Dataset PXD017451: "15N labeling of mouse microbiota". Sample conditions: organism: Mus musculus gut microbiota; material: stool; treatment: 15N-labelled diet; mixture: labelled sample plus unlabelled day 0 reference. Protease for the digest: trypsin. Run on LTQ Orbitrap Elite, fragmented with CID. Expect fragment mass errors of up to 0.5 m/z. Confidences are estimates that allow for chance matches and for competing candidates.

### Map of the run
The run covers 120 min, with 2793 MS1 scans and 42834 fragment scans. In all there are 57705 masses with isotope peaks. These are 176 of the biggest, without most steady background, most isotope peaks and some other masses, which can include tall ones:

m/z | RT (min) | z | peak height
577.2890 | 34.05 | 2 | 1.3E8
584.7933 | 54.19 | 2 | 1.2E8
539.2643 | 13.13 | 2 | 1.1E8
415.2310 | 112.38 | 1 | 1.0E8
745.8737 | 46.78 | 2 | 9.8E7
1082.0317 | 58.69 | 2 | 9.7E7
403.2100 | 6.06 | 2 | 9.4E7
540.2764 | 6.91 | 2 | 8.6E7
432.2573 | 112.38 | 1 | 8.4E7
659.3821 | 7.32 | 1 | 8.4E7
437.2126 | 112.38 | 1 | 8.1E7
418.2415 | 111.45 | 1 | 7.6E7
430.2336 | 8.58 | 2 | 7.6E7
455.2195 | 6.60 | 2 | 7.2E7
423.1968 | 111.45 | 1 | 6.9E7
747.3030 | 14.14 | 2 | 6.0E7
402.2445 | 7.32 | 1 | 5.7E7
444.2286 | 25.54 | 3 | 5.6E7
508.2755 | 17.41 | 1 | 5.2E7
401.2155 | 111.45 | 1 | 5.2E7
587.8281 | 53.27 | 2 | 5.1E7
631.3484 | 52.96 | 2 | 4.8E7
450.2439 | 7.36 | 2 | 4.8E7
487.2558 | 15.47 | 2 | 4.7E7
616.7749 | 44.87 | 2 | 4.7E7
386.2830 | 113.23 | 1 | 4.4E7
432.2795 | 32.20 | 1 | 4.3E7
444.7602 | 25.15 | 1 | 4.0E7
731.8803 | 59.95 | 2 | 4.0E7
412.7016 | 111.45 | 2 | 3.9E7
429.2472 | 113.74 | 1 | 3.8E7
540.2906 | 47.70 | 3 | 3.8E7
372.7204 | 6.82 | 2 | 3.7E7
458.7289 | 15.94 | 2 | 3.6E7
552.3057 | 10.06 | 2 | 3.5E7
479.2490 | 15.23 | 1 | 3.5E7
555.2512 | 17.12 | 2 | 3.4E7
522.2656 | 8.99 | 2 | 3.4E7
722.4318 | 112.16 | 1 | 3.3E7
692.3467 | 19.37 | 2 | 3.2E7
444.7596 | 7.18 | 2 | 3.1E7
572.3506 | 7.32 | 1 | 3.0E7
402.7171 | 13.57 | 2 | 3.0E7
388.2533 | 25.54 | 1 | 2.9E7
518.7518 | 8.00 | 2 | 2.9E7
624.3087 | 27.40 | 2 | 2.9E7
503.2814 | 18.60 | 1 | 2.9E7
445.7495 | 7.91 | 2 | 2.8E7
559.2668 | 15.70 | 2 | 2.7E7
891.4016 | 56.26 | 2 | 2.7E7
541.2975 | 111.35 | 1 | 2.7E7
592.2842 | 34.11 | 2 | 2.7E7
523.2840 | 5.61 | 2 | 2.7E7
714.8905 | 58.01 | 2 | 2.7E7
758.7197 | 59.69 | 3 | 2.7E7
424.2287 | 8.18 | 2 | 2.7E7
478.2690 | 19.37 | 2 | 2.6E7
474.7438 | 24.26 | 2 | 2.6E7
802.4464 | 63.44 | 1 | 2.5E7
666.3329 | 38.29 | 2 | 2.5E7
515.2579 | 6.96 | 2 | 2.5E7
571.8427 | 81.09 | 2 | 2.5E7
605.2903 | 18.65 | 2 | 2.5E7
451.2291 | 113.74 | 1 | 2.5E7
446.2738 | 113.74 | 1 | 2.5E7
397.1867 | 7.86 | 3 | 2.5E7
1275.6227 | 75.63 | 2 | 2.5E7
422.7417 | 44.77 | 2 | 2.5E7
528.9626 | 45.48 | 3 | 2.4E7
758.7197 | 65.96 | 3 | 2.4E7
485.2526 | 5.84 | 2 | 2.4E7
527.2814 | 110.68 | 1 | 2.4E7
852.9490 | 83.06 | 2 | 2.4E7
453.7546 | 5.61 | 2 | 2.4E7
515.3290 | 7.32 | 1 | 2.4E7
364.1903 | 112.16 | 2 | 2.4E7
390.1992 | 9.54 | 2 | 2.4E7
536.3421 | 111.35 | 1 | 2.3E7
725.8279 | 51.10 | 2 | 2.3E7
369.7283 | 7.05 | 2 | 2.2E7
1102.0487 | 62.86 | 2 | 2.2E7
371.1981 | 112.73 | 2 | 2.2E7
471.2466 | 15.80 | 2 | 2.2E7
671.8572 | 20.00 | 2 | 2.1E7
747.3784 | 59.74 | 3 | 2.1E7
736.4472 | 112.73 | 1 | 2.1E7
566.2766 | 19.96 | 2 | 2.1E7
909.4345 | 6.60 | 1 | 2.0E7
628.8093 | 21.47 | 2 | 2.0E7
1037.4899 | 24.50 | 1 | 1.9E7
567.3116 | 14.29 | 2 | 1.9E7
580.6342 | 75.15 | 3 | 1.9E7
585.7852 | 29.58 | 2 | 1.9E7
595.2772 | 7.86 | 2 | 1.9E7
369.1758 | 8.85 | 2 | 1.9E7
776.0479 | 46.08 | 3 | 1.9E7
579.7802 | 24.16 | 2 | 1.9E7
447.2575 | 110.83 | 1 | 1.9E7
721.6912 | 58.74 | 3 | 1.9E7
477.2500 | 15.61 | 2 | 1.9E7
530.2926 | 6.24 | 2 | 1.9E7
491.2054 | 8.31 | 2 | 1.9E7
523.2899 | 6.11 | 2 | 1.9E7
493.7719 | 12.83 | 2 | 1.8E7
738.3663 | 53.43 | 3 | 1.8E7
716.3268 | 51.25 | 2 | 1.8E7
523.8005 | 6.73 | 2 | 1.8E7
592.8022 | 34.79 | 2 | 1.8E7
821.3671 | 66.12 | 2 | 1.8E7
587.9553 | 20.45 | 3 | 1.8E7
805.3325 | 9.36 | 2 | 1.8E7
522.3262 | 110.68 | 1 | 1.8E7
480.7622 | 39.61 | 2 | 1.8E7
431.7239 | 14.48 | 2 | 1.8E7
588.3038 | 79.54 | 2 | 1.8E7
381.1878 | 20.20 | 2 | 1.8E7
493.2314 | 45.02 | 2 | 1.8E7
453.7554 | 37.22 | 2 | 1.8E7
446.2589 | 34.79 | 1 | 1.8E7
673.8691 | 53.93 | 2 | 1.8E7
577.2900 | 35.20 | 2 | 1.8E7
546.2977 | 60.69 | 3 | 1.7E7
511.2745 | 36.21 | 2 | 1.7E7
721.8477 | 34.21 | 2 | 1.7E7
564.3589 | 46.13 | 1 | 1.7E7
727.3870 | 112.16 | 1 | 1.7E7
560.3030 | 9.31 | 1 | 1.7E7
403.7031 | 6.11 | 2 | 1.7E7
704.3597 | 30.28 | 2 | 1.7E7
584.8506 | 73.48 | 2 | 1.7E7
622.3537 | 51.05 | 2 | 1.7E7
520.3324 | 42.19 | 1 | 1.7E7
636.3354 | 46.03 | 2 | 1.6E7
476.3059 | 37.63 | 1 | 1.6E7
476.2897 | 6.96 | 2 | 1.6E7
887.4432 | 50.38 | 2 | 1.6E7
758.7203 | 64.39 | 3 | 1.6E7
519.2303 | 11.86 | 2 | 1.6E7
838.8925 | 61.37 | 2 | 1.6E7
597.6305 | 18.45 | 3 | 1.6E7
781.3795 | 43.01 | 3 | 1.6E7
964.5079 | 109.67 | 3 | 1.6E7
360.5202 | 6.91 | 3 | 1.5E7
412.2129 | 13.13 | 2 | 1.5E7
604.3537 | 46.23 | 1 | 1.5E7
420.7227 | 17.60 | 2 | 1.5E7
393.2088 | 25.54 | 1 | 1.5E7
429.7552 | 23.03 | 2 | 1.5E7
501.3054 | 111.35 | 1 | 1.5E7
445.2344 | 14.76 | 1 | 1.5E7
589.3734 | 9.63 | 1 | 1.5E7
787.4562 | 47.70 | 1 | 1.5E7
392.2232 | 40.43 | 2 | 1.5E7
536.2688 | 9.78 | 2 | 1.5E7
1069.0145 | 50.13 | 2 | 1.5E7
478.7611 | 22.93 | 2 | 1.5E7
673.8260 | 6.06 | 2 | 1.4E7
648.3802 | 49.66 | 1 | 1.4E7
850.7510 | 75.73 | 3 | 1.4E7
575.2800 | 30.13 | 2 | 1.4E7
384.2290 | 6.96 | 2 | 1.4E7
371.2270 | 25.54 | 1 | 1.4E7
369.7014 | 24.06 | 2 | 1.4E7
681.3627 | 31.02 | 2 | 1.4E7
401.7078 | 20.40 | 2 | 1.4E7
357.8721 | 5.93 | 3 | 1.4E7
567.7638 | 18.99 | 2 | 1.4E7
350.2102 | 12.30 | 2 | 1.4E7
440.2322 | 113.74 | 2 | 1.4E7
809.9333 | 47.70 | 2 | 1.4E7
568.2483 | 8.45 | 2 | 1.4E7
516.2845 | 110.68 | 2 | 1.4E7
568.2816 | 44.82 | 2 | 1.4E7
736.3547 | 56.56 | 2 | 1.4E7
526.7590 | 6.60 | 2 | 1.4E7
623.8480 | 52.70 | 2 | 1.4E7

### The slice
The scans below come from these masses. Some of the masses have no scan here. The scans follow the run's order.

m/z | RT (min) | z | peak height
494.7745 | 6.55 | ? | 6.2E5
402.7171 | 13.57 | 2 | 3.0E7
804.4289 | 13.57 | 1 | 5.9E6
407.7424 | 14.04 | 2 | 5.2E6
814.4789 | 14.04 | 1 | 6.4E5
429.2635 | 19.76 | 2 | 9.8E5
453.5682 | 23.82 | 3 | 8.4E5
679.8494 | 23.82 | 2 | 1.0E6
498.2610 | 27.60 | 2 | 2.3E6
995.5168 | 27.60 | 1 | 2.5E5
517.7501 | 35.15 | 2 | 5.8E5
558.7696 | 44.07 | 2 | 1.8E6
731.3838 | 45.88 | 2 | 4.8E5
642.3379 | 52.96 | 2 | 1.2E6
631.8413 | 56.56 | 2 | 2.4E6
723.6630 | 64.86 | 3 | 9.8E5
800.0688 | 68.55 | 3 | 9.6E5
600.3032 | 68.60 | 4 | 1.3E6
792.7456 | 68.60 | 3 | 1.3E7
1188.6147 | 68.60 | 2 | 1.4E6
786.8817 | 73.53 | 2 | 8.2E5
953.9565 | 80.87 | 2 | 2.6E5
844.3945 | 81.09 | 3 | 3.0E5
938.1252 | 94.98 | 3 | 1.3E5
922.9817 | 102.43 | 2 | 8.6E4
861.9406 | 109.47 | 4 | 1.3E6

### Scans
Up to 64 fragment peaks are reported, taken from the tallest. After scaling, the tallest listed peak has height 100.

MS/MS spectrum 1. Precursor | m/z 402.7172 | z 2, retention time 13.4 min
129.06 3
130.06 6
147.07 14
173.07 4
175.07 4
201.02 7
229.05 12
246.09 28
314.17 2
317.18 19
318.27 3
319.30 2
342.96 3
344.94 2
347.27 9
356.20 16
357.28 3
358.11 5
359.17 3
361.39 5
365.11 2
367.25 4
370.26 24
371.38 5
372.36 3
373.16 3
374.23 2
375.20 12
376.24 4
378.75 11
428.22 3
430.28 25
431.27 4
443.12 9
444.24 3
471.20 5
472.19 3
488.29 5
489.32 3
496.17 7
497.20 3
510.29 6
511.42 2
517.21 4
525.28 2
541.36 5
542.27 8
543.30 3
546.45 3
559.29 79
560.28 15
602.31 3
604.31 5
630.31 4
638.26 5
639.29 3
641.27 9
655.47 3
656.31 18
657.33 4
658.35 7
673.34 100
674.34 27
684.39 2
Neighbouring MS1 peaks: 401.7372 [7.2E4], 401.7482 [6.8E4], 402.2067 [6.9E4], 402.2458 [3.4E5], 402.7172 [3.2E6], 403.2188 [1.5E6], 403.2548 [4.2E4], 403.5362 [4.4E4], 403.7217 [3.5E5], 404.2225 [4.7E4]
Explained peaks: 147.07 [y(1) +K] | 317.18 [y(3) +AV] | 430.28 [y(4) +L] | 559.29 [y(5) +E] | 673.34 [y(6) +N] | 375.20 [b(3) +MNE] | 488.29 [b(4) +L] | 658.35 [b(6) +AV] | 129.06 [y(1)-H2O] | 130.06 [y(1)-NH3] | 656.31 [y(6)-NH3] | 229.05 [b(2)-NH3] | 358.11 [b(3)-NH3] | 471.20 [b(4)-NH3] | 641.27 [b(6)-NH3] | 246.09 [b(2) or y(2)] | 542.27 [y(5)-NH3 or b(5)-NH3] | 376.24 [b(3) M+1] | 431.27 [y(4) M+1] | 560.28 [y(5) M+1] | 657.33 [y(6)-NH3 M+1] | 674.34 [y(6) M+1]
Candidate sequences:
- MNELAVK [99%]

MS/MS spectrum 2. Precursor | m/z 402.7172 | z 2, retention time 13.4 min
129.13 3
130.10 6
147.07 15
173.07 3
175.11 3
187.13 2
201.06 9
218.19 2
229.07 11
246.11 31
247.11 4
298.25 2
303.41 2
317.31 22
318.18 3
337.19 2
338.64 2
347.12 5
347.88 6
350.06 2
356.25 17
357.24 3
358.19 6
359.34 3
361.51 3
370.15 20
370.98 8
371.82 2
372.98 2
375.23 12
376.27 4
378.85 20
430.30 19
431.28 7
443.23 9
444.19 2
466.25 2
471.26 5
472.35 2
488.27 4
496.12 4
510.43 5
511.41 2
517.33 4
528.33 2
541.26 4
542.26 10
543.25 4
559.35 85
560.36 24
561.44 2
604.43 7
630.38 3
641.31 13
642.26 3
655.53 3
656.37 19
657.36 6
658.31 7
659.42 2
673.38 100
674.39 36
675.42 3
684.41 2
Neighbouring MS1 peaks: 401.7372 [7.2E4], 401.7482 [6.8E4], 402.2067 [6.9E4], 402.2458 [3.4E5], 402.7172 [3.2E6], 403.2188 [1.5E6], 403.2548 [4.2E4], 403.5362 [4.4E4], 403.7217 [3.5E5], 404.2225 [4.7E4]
The same precursor as scan 1 and at about the same time. The peaks in common include that scan's b(3), b(4), b(6), y(1), y(3), y(4), y(5) and y(6).
Explained peaks: 147.07 [y(1) +K] | 317.31 [y(3) +AV] | 430.30 [y(4) +L] | 559.35 [y(5) +E] | 673.38 [y(6) +N] | 375.23 [b(3) +MNE] | 488.27 [b(4) +L] | 658.31 [b(6) +AV] | 129.13 [y(1)-H2O] | 130.10 [y(1)-NH3] | 656.37 [y(6)-NH3] | 229.07 [b(2)-NH3] | 358.19 [b(3)-NH3] | 471.26 [b(4)-NH3] | 542.26 [b(5)-NH3] | 641.31 [b(6)-NH3] | 218.19 [a(2)] | 347.12 [a(3)] | 246.11 [b(2) or y(2)] | 376.27 [b(3) M+1] | 431.28 [y(4) M+1] | 472.35 [b(4)-NH3 M+1] | 543.25 [b(5)-NH3 M+1] | 560.36 [y(5) M+1] | 642.26 [b(6)-NH3 M+1] | 657.36 [y(6)-NH3 M+1] | 659.42 [b(6) M+1] | 674.39 [y(6) M+1]
Candidate sequences:
- MNELAVK [99%]

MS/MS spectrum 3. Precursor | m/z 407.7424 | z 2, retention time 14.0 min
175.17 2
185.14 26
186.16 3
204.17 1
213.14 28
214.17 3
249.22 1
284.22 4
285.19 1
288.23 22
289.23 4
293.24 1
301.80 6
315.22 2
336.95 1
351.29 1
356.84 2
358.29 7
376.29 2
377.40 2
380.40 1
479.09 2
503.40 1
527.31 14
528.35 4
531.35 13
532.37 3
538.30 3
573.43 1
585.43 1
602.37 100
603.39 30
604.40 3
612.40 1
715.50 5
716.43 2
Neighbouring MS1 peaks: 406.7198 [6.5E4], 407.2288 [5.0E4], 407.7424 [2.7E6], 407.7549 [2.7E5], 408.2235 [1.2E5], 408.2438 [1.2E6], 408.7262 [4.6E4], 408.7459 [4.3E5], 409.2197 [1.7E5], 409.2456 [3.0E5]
Explained peaks: 175.17 [y(1) +R] | 288.23 [y(2) +I] | 531.35 [y(4) +QD] | 602.37 [y(5) +A] | 301.80 [y(5)(2+)] | 715.50 [y(6) +L] | 358.29 [y(6)(2+)] | 213.14 [b(2) +VL] | 284.22 [b(3) +A] | 527.31 [b(5) +QD] | 185.14 [a(2)] | 528.35 [b(5) M+1] | 532.37 [y(4) M+1] | 603.39 [y(5) M+1] | 716.43 [y(6) M+1]
Candidate sequences:
- VLAQDIR [98%]

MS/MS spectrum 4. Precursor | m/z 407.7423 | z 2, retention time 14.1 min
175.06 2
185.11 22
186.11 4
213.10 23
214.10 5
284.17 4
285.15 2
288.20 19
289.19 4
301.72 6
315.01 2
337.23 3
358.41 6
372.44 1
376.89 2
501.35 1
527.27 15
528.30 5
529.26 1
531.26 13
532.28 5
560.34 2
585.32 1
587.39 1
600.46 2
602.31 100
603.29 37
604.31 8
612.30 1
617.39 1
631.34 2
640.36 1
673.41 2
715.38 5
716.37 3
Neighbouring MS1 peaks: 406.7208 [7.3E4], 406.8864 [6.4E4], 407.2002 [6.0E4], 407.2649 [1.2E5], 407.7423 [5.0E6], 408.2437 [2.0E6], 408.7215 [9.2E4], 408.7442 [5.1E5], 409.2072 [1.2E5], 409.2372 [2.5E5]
Same precursor as scan 3 and at about the same time. Recurring here: that scan's b(5), y(1), y(2), y(4), y(5), y(5)(2+), y(6) and y(6)(2+).
Explained peaks: 175.06 [y(1) +R] | 288.20 [y(2) +I] | 531.26 [y(4) +QD] | 602.31 [y(5) +A] | 301.72 [y(5)(2+)] | 715.38 [y(6) +L] | 358.41 [y(6)(2+)] | 213.10 [b(2) +VL] | 284.17 [b(3) +A] | 527.27 [b(5) +QD] | 640.36 [b(6) +I] | 185.11 [a(2)] | 528.30 [b(5) M+1] | 532.28 [y(4) M+1] | 603.29 [y(5) M+1] | 716.37 [y(6) M+1]
Candidate sequences:
- VLAQDIR [98%]

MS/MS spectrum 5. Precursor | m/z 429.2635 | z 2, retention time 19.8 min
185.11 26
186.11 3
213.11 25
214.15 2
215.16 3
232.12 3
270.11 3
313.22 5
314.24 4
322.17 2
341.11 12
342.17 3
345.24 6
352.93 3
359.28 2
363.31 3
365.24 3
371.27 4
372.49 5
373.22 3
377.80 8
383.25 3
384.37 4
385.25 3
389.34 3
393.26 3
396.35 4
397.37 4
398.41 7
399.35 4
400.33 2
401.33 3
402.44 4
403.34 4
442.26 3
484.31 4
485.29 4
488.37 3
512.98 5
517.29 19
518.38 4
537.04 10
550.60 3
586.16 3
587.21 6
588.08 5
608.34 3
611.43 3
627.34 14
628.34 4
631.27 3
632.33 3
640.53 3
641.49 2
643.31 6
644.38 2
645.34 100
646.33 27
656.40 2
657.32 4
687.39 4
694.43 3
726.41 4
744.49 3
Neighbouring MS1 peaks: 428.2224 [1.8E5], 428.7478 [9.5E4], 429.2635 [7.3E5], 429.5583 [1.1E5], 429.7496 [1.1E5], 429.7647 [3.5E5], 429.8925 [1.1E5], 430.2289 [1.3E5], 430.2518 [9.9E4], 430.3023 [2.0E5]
Explained peaks: 232.12 [y(2) +GR] | 345.24 [y(3) +I] | 517.29 [y(5) +TA] | 645.34 [y(7) +GA] | 744.49 [y(8) +V] | 213.11 [b(2) +LV] | 270.11 [b(3) +G] | 341.11 [b(4) +A] | 442.26 [b(5) +T] | 627.34 [y(7)-H2O] | 726.41 [y(8)-H2O] | 608.34 [b(7)-H2O] | 185.11 [a(2)] | 518.38 [y(5) M+1] | 646.33 [y(7) M+1]
Candidate sequences:
- LVGATAIGR [99%]

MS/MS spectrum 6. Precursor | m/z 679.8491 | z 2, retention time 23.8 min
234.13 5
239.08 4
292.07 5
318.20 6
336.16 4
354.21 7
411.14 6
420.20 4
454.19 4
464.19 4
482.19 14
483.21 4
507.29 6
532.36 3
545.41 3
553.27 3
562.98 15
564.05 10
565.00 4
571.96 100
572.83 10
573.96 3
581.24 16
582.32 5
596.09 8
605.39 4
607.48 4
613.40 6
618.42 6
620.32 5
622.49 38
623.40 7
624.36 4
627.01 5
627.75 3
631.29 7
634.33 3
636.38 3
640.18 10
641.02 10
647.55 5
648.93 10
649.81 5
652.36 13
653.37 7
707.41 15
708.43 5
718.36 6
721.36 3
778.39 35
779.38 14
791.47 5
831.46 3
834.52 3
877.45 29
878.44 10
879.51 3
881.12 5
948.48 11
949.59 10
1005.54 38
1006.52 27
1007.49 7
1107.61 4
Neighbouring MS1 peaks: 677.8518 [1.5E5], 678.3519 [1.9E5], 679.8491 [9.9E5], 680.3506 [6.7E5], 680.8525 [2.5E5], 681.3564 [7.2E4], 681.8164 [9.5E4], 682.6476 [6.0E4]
Explained peaks: 234.13 [y(2) +SK] | 420.20 [y(4) +SV] | 507.29 [y(5) +S] | 620.32 [y(6) +L] | 707.41 [y(7) +S] | 778.39 [y(8) +A] | 877.45 [y(9) +V] | 948.48 [y(10) +A] | 1005.54 [y(11) +G] | 571.96 [y(12)(2+) +H] | 622.49 [y(13)(2+) +T] | 411.14 [b(4)] | 482.19 [b(5) +A] | 581.24 [b(6) +V] | 652.36 [b(7) +A] | 562.98 [y(12)-H2O(2+)] | 336.16 [b(3)-H2O] | 464.19 [b(5)-H2O] | 634.33 [b(7)-H2O] | 721.36 [b(8)-H2O] | 1107.61 [b(12)-H2O] | 454.19 [a(5)] | 553.27 [a(6)] | 483.21 [b(5) M+1] | 582.32 [b(6) M+1] | 653.37 [b(7) M+1] | 708.43 [y(7) M+1] | 779.38 [y(8) M+1] | 878.44 [y(9) M+1] | 1006.52 [y(11) M+1]
Candidate sequences:
- DTHGAVASLSSVSK [99%]

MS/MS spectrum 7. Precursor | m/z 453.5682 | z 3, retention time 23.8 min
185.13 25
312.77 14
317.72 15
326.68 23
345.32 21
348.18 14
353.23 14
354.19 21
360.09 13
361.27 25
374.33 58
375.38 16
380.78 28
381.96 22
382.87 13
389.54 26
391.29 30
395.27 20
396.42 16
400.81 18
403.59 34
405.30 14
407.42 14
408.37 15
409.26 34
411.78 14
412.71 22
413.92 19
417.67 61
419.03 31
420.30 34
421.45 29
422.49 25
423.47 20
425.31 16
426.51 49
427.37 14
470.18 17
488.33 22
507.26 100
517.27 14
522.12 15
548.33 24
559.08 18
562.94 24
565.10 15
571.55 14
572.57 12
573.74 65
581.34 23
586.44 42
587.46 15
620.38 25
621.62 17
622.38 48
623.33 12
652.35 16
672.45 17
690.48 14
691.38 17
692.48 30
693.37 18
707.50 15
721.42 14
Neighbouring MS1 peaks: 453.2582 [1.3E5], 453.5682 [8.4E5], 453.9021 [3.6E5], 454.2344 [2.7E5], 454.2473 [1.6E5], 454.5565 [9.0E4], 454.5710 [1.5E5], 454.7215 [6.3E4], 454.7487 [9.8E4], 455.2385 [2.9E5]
Same neutral mass as scan 6, in a different charge state and at about the same time. The peaks in common include that scan's b(6), b(7), y(4), y(5), y(6), y(7) and y(13)(2+).
Explained peaks: 420.30 [y(4)] | 507.26 [y(5) +S] | 620.38 [y(6) +L] | 707.50 [y(7) +S] | 622.38 [y(13)(2+)] | 581.34 [b(6)] | 652.35 [b(7) +A] | 326.68 [b(7)(2+)] | 426.51 [b(9)(2+) +SL] | 354.19 [b(3) or y(7)(2+)]
Candidate sequences:
- DTHGAVASLSSVSK [99%]

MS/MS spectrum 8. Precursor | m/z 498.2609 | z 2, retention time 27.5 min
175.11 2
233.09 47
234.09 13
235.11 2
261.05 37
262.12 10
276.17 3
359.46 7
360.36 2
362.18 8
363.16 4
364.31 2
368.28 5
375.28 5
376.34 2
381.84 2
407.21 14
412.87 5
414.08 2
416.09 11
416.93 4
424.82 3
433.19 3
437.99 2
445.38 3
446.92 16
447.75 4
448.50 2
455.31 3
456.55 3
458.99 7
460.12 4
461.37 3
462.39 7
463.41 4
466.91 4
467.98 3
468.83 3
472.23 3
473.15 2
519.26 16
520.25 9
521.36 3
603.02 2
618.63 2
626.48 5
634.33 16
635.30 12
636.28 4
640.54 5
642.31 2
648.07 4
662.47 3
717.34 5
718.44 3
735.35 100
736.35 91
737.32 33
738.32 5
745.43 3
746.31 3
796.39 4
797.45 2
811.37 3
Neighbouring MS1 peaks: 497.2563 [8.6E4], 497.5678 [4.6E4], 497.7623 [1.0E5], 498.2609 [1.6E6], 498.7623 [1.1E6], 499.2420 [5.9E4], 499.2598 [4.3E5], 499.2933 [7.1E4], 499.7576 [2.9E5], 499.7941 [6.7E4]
Explained peaks: 175.11 [y(1) +R] | 276.17 [y(2) +T] | 375.28 [y(3) +V] | 519.26 [y(5) +GS] | 634.33 [y(6) +D] | 735.35 [y(7) +T] | 261.05 [b(2) +FI] | 362.18 [b(3) +T] | 717.34 [y(7)-H2O] | 233.09 [a(2)]
Candidate sequences:
- FITDGSVTR [99%]

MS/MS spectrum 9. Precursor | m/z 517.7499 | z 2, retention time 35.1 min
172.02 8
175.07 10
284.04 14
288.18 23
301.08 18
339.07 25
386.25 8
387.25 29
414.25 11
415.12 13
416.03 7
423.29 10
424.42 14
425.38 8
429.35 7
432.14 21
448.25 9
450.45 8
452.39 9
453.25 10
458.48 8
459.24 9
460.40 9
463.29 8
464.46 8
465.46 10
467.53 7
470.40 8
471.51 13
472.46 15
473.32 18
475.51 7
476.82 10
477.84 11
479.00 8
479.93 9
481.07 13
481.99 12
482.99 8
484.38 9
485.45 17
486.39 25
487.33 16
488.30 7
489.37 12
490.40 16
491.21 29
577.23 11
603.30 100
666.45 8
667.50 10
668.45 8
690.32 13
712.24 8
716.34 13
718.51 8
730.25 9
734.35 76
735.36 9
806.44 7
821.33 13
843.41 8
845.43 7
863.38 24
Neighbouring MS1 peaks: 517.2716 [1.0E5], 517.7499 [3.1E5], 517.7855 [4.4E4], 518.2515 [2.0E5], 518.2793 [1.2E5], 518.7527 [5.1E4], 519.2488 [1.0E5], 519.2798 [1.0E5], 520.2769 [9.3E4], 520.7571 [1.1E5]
Explained peaks: 175.07 [y(1) +R] | 288.18 [y(2) +L] | 387.25 [y(3) +V] | 603.30 [y(5) +TD] | 734.35 [y(6) +M] | 863.38 [y(7) +E] | 489.37 [y(8)(2+) +N] | 172.02 [b(2) +GN] | 301.08 [b(3) +E] | 432.14 [b(4) +M] | 716.34 [y(6)-H2O] | 845.43 [y(7)-H2O] | 284.04 [b(3)-NH3] | 415.12 [b(4)-NH3] | 730.25 [b(7)-NH3] | 735.36 [y(6) M+1]
Candidate sequences:
- GNEMTDVLR [90%]
- GNEMSEVLR [10%]

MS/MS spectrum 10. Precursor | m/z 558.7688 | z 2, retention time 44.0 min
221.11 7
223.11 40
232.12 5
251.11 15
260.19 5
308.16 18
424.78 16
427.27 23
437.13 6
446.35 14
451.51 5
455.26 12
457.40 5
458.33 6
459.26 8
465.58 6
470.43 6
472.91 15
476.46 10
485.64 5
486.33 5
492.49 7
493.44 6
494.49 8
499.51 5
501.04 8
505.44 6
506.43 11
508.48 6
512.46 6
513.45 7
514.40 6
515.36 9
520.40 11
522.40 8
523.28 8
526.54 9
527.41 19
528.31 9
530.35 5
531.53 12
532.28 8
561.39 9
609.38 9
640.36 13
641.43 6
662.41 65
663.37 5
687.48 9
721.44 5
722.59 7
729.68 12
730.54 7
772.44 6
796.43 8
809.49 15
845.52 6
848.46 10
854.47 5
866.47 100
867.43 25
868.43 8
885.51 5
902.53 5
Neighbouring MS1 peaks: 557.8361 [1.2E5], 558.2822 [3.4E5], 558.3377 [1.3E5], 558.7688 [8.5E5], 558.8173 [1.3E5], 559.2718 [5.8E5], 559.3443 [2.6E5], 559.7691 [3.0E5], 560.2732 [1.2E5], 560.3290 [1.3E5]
Explained peaks: 232.12 [y(2) +GR] | 446.35 [y(4) +TL] | 561.39 [y(5) +D] | 662.41 [y(6) +T] | 809.49 [y(7) +F] | 866.47 [y(8) +G] | 515.36 [y(9)(2+) +Y] | 251.11 [b(2) +SY] | 308.16 [b(3) +G] | 455.26 [b(4) +F] | 772.44 [b(7) +TDT] | 885.51 [b(8) +L] | 848.46 [y(8)-H2O] | 223.11 [a(2)] | 427.27 [a(4)] | 663.37 [y(6) M+1]
Candidate sequences:
- SYGFTDTLGR [99%]

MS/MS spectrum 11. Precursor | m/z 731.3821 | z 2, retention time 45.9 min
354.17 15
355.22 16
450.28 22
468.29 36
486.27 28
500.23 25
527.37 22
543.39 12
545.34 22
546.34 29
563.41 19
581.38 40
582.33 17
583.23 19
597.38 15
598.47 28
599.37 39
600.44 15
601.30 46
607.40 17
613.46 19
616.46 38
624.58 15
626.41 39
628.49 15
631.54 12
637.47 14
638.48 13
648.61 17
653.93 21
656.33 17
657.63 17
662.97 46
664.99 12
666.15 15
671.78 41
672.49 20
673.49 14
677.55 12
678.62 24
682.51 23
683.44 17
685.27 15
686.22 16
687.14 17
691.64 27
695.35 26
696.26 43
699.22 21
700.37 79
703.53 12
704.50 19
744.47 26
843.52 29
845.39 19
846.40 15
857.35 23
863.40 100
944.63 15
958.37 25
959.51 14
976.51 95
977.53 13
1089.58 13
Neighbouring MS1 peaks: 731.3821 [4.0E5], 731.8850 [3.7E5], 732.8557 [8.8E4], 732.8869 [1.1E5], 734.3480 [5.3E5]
Explained peaks: 500.23 [y(4)] | 601.30 [y(5) +T] | 700.37 [y(6) +V] | 863.40 [y(7) +Y] | 976.51 [y(8) +I] | 1089.58 [y(9) +I] | 545.34 [y(9)(2+)] | 486.27 [b(5)] | 599.37 [b(6) +I] | 671.78 [b(12)(2+)] | 583.23 [y(5)-H2O] | 845.39 [y(7)-H2O] | 355.22 [b(4)-H2O] | 468.29 [b(5)-H2O] | 581.38 [b(6)-H2O] | 744.47 [b(7)-H2O] | 843.52 [b(8)-H2O] | 944.63 [b(9)-H2O] | 582.33 [b(6)-H2O M+1] | 600.44 [b(6) M+1] | 977.53 [y(8) M+1]
Candidate sequences:
- LGTTIIYVTHDQT [99%]

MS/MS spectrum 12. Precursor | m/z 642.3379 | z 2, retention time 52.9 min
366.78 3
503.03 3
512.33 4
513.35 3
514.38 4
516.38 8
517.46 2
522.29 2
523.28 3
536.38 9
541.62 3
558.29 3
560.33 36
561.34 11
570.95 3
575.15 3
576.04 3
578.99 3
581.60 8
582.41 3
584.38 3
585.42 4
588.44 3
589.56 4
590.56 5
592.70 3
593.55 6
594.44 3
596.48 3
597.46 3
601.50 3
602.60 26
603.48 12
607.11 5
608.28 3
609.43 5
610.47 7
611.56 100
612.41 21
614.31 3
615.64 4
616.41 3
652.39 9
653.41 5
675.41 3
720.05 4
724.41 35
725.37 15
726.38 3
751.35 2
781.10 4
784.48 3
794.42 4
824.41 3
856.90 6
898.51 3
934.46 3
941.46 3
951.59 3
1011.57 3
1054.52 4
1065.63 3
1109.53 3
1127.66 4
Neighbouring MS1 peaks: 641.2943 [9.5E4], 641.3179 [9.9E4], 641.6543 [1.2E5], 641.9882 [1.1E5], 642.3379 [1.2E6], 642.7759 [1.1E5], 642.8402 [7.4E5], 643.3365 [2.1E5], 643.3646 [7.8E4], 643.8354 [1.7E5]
Explained peaks: nothing assigned
Candidate sequences: unidentified

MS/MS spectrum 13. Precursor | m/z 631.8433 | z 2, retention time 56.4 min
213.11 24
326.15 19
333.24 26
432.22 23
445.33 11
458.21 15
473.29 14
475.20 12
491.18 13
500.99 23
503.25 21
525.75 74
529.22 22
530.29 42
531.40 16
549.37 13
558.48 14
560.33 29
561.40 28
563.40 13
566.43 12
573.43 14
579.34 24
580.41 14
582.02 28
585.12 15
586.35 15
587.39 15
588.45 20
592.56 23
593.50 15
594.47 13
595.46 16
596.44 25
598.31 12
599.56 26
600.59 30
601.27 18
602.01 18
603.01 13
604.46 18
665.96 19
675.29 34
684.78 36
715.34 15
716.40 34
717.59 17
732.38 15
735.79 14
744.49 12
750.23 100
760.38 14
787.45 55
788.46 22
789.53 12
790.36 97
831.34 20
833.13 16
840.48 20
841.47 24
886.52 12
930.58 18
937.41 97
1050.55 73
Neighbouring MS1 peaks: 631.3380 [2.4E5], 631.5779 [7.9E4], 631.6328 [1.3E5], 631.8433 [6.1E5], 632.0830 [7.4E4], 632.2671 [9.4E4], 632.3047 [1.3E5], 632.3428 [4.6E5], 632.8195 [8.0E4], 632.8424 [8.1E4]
Explained peaks: 333.24 [y(3) +TGR] | 432.22 [y(4) +V] | 503.25 [y(5) +A] | 560.33 [y(6) +G] | 675.29 [y(7) +D] | 790.36 [y(8) +N[Deamidated]] | 937.41 [y(9) +F] | 1050.55 [y(10) +L] | 525.75 [y(10)(2+)] | 213.11 [b(2) +VL] | 326.15 [b(3) +L] | 473.29 [b(4) +F] | 588.45 [b(5) +N[Deamidated]] | 760.38 [b(7) +DG] | 831.34 [b(8) +A] | 930.58 [b(9) +V] | 445.33 [a(4)] | 732.38 [a(7)]
Candidate sequences:
- VLLFN[Deamidated]DGAVTGR [99%]

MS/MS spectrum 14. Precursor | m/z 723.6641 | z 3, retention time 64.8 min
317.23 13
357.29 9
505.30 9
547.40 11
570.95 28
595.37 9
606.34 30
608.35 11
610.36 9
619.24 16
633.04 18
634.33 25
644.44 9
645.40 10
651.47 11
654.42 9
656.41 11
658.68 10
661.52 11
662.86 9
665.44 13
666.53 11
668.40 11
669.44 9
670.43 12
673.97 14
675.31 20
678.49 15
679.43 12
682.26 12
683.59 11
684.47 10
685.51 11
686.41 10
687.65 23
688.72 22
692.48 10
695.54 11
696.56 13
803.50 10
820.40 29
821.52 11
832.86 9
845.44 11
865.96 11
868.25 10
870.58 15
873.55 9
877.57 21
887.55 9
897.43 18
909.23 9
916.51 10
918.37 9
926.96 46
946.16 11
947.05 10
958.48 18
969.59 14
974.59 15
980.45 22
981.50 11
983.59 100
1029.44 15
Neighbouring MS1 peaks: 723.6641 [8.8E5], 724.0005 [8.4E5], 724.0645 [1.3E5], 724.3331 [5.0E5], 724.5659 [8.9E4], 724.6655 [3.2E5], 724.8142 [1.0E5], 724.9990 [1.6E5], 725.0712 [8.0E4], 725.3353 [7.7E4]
Explained peaks: 317.23 [y(3) +IGK] | 547.40 [y(5) +MV] | 634.33 [y(6) +S] | 820.40 [y(8) +VS] | 980.45 [y(9) +C[Carbamidomethyl]] | 570.95 [y(10)(2+) +C[Carbamidomethyl]] | 606.34 [y(11)(2+) +A] | 662.86 [y(12)(2+) +I] | 916.51 [y(17)(2+)] | 958.48 [b(9)] | 1029.44 [b(10) +A] | 595.37 [b(11)(2+) +C[Carbamidomethyl]] | 675.31 [b(12)(2+) +C[Carbamidomethyl]] | 877.57 [b(16)(2+)] | 926.96 [b(17)(2+) +V] | 983.59 [b(18)(2+) +I] | 821.52 [y(8) M+1] | 981.50 [y(9) M+1]
Candidate sequences:
- VTHGDDYGIAC[Carbamidomethyl]C[Carbamidomethyl]VSSMVIGK [99%]

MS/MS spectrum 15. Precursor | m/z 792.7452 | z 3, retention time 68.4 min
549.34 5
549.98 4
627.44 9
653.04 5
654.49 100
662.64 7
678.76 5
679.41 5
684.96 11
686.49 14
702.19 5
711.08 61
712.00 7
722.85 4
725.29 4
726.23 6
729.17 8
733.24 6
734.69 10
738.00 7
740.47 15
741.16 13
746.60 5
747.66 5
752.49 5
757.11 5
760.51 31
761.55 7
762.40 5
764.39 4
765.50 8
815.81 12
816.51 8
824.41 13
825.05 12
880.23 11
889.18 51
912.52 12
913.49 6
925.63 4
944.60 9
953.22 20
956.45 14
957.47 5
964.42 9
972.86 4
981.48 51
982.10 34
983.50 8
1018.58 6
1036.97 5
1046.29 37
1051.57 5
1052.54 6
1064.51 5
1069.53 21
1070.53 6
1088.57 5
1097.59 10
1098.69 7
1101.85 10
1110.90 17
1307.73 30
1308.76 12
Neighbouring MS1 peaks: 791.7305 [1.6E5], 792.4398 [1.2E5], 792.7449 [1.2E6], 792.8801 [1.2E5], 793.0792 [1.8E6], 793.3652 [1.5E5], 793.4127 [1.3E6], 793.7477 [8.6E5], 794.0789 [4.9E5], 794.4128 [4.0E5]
Explained peaks: 627.44 [y(5)] | 740.47 [y(6) +L] | 912.52 [y(8) +GD] | 983.50 [y(9) +A] | 1097.59 [y(10) +N] | 1307.73 [y(12) +PI] | 654.49 [y(12)(2+)] | 711.08 [y(13)(2+) +I] | 760.51 [y(14)(2+) +V] | 824.41 [y(15)(2+) +Q] | 889.18 [y(16)(2+) +E] | 953.22 [y(17)(2+) +Q] | 981.48 [y(18)(2+) +G] | 1046.29 [y(19)(2+) +E] | 1110.90 [y(20)(2+) +E] | 729.17 [b(7)] | 956.45 [b(9) +QV] | 1069.53 [b(10) +I] | 880.23 [y(16)-H2O(2+)] | 1051.57 [b(10)-H2O] | 1052.54 [b(10)-NH3] | 913.49 [y(8) M+1] | 957.47 [b(9) M+1] | 1070.53 [b(10) M+1] | 1098.69 [y(10) M+1] | 1308.76 [y(12) M+1]
Candidate sequences:
- GVEEGQEQVIPINAGDLFVHPK [99%]

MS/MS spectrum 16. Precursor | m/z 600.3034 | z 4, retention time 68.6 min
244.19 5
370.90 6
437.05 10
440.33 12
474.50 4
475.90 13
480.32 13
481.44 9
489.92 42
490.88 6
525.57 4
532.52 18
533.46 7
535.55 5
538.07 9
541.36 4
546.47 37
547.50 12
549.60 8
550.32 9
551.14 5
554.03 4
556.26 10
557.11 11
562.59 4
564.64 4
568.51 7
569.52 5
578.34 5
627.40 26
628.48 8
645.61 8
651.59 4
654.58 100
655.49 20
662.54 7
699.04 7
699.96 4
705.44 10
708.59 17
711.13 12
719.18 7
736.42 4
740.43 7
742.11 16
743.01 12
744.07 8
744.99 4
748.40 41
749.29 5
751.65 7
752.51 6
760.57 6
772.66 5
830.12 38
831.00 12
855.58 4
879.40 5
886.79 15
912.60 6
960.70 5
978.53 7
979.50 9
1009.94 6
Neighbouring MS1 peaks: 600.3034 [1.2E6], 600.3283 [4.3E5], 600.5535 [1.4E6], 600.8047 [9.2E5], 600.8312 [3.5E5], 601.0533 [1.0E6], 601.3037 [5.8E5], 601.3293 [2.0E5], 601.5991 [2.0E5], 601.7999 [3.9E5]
Relative to scan 15, this peptide measures about 21.97 Da heavier. Recurring here: that scan's y(5), y(6), y(8), y(12)(2+), y(13)(2+) and y(14)(2+). Shifted by that mass: scan 15's b(9) to 978.53.
Explained peaks: 244.19 [y(2) +PK] | 480.32 [y(4) +VH] | 627.40 [y(5) +F] | 740.43 [y(6) +L] | 855.58 [y(7) +D] | 912.60 [y(8) +G] | 549.60 [y(10)(2+) +NA] | 654.58 [y(12)(2+) +PI] | 711.13 [y(13)(2+) +I] | 760.57 [y(14)(2+) +V] | 550.32 [y(15)(3+) +Q] | 748.40 [y(20)(3+)] | 437.05 [b(4)] | 879.40 [b(8)] | 440.33 [b(8)(2+)] | 978.53 [b(9) +V] | 489.92 [b(9)(2+)] | 546.47 [b(10)(2+) +I] | 651.59 [b(12)(2+) +PI] | 708.59 [b(13)(2+) +N] | 830.12 [b(16)(2+) +AGD] | 886.79 [b(17)(2+) +L] | 628.48 [y(5) M+1]
Candidate sequences:
- GVEEGQEQVIPINAGDLFVHPK plus a sodium ion in place of a proton (+21.982 Da), site not determined [90%]

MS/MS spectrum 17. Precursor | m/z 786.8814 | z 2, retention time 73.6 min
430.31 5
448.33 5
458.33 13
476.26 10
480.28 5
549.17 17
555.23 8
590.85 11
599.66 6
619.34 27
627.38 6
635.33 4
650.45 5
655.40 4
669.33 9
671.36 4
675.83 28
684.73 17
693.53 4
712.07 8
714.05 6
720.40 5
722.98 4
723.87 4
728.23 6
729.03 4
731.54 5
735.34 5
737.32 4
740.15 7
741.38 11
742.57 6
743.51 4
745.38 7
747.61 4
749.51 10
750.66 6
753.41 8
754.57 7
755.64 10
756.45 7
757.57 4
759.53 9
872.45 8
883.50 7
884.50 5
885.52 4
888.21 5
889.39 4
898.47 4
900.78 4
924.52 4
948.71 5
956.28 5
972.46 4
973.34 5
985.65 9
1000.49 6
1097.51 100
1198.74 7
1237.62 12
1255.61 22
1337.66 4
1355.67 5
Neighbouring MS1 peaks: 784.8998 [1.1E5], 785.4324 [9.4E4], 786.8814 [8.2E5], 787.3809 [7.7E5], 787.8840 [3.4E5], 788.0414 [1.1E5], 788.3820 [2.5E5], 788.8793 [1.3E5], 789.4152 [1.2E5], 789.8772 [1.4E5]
Explained peaks: 480.28 [y(4)] | 627.38 [y(5) +F] | 741.38 [y(6) +N] | 872.45 [y(7) +M] | 1000.49 [y(8) +Q] | 1097.51 [y(9) +P] | 549.17 [y(9)(2+)] | 1255.61 [y(11) +GT] | 684.73 [y(12)(2+) +I] | 476.26 [b(5)] | 1355.67 [b(12)] | 590.85 [y(10)-H2O(2+)] | 1237.62 [y(11)-H2O] | 619.34 [y(11)-H2O(2+)] | 675.83 [y(12)-H2O(2+)] | 749.51 [y(13)-H2O(2+)] | 458.33 [b(5)-H2O] | 555.23 [b(6)-H2O] | 1337.66 [b(12)-H2O] | 448.33 [a(5)] | 742.57 [y(6) M+1]
Candidate sequences:
- GFIGTPQMNFFDAK [99%]

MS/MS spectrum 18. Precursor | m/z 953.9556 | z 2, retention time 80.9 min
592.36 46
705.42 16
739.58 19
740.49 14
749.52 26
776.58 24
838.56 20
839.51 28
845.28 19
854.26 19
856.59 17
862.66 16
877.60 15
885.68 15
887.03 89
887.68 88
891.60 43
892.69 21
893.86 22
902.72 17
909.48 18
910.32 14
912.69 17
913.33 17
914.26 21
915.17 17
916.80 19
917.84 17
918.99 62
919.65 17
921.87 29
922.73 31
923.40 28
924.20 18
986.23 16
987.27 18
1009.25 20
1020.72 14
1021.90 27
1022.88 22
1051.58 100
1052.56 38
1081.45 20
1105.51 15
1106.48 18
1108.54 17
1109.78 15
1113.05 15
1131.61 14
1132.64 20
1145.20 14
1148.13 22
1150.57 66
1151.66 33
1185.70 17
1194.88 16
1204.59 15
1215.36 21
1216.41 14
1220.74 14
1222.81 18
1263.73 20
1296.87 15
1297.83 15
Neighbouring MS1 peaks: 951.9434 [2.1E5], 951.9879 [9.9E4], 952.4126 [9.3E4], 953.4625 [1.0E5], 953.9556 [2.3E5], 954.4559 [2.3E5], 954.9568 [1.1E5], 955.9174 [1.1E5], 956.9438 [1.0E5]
Explained peaks: 592.36 [y(5)] | 705.42 [y(6) +I] | 776.58 [y(7) +A] | 891.60 [y(8) +D] | 1051.58 [y(9) +C[Carbamidomethyl]] | 1150.57 [y(10) +V] | 1263.73 [y(11) +L] | 856.59 [b(8)] | 1131.61 [b(10) +C[Carbamidomethyl]D] | 1132.64 [y(10)-H2O] | 838.56 [b(8)-H2O] | 839.51 [b(8)-NH3] | 892.69 [y(8) M+1] | 1052.56 [y(9) M+1] | 1151.66 [y(10) M+1]
Candidate sequences:
- EALNTDLVC[Carbamidomethyl]DAINTAMR [99%]

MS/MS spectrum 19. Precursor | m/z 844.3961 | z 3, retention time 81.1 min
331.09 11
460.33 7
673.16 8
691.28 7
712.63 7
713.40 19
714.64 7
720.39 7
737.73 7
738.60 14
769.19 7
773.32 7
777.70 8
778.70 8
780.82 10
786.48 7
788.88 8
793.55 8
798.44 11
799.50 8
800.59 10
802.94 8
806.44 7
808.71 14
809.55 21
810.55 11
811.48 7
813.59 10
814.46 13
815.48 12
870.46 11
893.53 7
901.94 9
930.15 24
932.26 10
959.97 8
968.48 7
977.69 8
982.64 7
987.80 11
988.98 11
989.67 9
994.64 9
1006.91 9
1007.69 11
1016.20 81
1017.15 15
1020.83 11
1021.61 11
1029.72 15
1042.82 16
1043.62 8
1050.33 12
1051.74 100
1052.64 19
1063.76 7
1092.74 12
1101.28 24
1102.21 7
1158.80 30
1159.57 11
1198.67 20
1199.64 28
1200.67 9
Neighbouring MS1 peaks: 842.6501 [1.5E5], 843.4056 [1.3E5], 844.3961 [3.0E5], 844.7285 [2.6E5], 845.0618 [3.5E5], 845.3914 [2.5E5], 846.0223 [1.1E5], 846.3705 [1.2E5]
Explained peaks: nothing assigned
Candidate sequences: no confident match

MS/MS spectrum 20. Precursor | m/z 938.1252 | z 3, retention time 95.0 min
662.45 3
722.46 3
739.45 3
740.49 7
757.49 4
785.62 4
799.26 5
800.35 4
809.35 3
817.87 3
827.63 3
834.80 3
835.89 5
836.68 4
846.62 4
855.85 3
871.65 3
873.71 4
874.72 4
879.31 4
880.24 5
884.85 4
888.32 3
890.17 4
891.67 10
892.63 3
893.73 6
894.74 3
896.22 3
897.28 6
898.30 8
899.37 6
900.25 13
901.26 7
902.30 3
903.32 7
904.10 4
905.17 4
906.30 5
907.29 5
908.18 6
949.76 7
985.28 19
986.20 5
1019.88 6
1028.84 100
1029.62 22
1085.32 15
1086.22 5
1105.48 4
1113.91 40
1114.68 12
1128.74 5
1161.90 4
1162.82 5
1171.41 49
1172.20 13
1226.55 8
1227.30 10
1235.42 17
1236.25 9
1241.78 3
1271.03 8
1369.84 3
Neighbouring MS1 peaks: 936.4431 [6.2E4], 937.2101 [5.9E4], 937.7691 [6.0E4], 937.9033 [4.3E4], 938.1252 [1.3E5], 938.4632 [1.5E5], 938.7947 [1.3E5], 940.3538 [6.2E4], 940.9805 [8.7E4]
Explained peaks: 662.45 [y(5)] | 799.26 [y(6) +H] | 1241.78 [y(10)] | 1369.84 [y(12) +GA] | 900.25 [y(16)(2+)] | 985.28 [y(18)(2+) +AV] | 1028.84 [y(19)(2+) +S] | 1085.32 [y(20)(2+) +I] | 1113.91 [y(21)(2+) +G] | 1171.41 [y(22)(2+) +D] | 1235.42 [y(23)(2+) +Q] | 757.49 [b(8)] | 898.30 [y(7) or b(10)-NH3]
Candidate sequences:
- SANAQDGISAVQTAEGALTEVHDMLQR [99%]

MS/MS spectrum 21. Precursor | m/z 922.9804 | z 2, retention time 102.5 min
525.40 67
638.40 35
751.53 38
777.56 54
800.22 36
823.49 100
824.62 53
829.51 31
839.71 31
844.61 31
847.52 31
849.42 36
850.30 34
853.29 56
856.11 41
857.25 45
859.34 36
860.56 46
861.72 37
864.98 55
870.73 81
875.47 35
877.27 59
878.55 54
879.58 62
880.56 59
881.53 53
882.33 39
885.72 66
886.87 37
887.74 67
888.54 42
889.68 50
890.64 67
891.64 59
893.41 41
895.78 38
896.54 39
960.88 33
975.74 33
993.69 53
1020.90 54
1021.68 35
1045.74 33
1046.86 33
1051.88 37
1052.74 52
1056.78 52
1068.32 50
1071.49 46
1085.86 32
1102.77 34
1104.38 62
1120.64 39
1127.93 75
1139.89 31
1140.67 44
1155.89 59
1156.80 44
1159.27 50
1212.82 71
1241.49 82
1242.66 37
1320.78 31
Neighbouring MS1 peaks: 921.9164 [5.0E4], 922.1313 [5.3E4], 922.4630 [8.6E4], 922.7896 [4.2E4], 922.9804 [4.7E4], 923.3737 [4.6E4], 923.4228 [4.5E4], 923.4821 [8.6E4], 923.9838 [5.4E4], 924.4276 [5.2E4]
Explained peaks: 525.40 [y(4)] | 638.40 [y(5) +I] | 751.53 [y(6) +L] | 879.58 [y(7) +Q] | 993.69 [y(8) +N] | 1140.67 [y(9) +F] | 1241.49 [y(10) +T] | 1320.78 [b(11)] | 1242.66 [y(10) M+1]
Candidate sequences:
- NFLTQTFNQLINYTK [90%]

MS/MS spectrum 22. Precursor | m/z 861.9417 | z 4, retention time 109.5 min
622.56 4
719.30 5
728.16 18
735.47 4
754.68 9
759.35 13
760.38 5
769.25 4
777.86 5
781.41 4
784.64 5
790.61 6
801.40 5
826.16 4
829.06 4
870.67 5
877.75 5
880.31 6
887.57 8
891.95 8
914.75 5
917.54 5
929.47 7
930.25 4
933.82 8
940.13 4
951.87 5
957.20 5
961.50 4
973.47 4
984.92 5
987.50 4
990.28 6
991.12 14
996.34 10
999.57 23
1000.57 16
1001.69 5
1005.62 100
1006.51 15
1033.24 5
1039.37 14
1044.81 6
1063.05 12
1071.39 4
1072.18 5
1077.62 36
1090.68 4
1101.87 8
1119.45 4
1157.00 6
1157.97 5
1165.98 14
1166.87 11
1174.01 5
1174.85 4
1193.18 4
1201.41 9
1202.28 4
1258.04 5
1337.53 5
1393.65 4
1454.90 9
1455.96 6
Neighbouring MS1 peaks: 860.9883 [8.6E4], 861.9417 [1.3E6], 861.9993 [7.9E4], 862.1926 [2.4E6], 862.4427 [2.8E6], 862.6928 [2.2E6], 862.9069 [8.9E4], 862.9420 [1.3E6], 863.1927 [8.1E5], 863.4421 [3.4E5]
Explained peaks: nothing assigned
Candidate sequences: no peptide assigned

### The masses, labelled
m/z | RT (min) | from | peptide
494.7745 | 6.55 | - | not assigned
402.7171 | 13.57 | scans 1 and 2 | MNELAVK
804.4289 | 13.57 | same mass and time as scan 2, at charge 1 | MNELAVK
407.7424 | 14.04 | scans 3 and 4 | VLAQDIR
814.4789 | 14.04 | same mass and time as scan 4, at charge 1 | VLAQDIR
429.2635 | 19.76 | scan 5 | LVGATAIGR
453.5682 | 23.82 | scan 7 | DTHGAVASLSSVSK
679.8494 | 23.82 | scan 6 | DTHGAVASLSSVSK
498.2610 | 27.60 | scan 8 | FITDGSVTR
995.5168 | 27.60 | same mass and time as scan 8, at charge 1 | FITDGSVTR
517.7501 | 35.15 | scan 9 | GNEMTDVLR
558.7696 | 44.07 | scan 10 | SYGFTDTLGR
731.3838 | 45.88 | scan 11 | LGTTIIYVTHDQT
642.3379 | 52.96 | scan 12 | not assigned
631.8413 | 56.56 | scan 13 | VLLFN[Deamidated]DGAVTGR
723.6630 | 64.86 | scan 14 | VTHGDDYGIAC[Carbamidomethyl]C[Carbamidomethyl]VSSMVIGK
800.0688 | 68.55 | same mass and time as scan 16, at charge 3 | GVEEGQEQVIPINAGDLFVHPK + a sodium ion in place of a proton (+21.982 Da) (site open)
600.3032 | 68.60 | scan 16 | GVEEGQEQVIPINAGDLFVHPK with a sodium ion in place of a proton (+21.982 Da) (unlocalised)
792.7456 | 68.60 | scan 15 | GVEEGQEQVIPINAGDLFVHPK
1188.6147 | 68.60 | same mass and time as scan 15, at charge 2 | GVEEGQEQVIPINAGDLFVHPK
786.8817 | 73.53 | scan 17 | GFIGTPQMNFFDAK
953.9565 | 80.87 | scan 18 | EALNTDLVC[Carbamidomethyl]DAINTAMR
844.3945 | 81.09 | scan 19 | not assigned
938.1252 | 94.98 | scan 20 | SANAQDGISAVQTAEGALTEVHDMLQR
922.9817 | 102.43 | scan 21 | NFLTQTFNQLINYTK
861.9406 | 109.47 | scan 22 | not assigned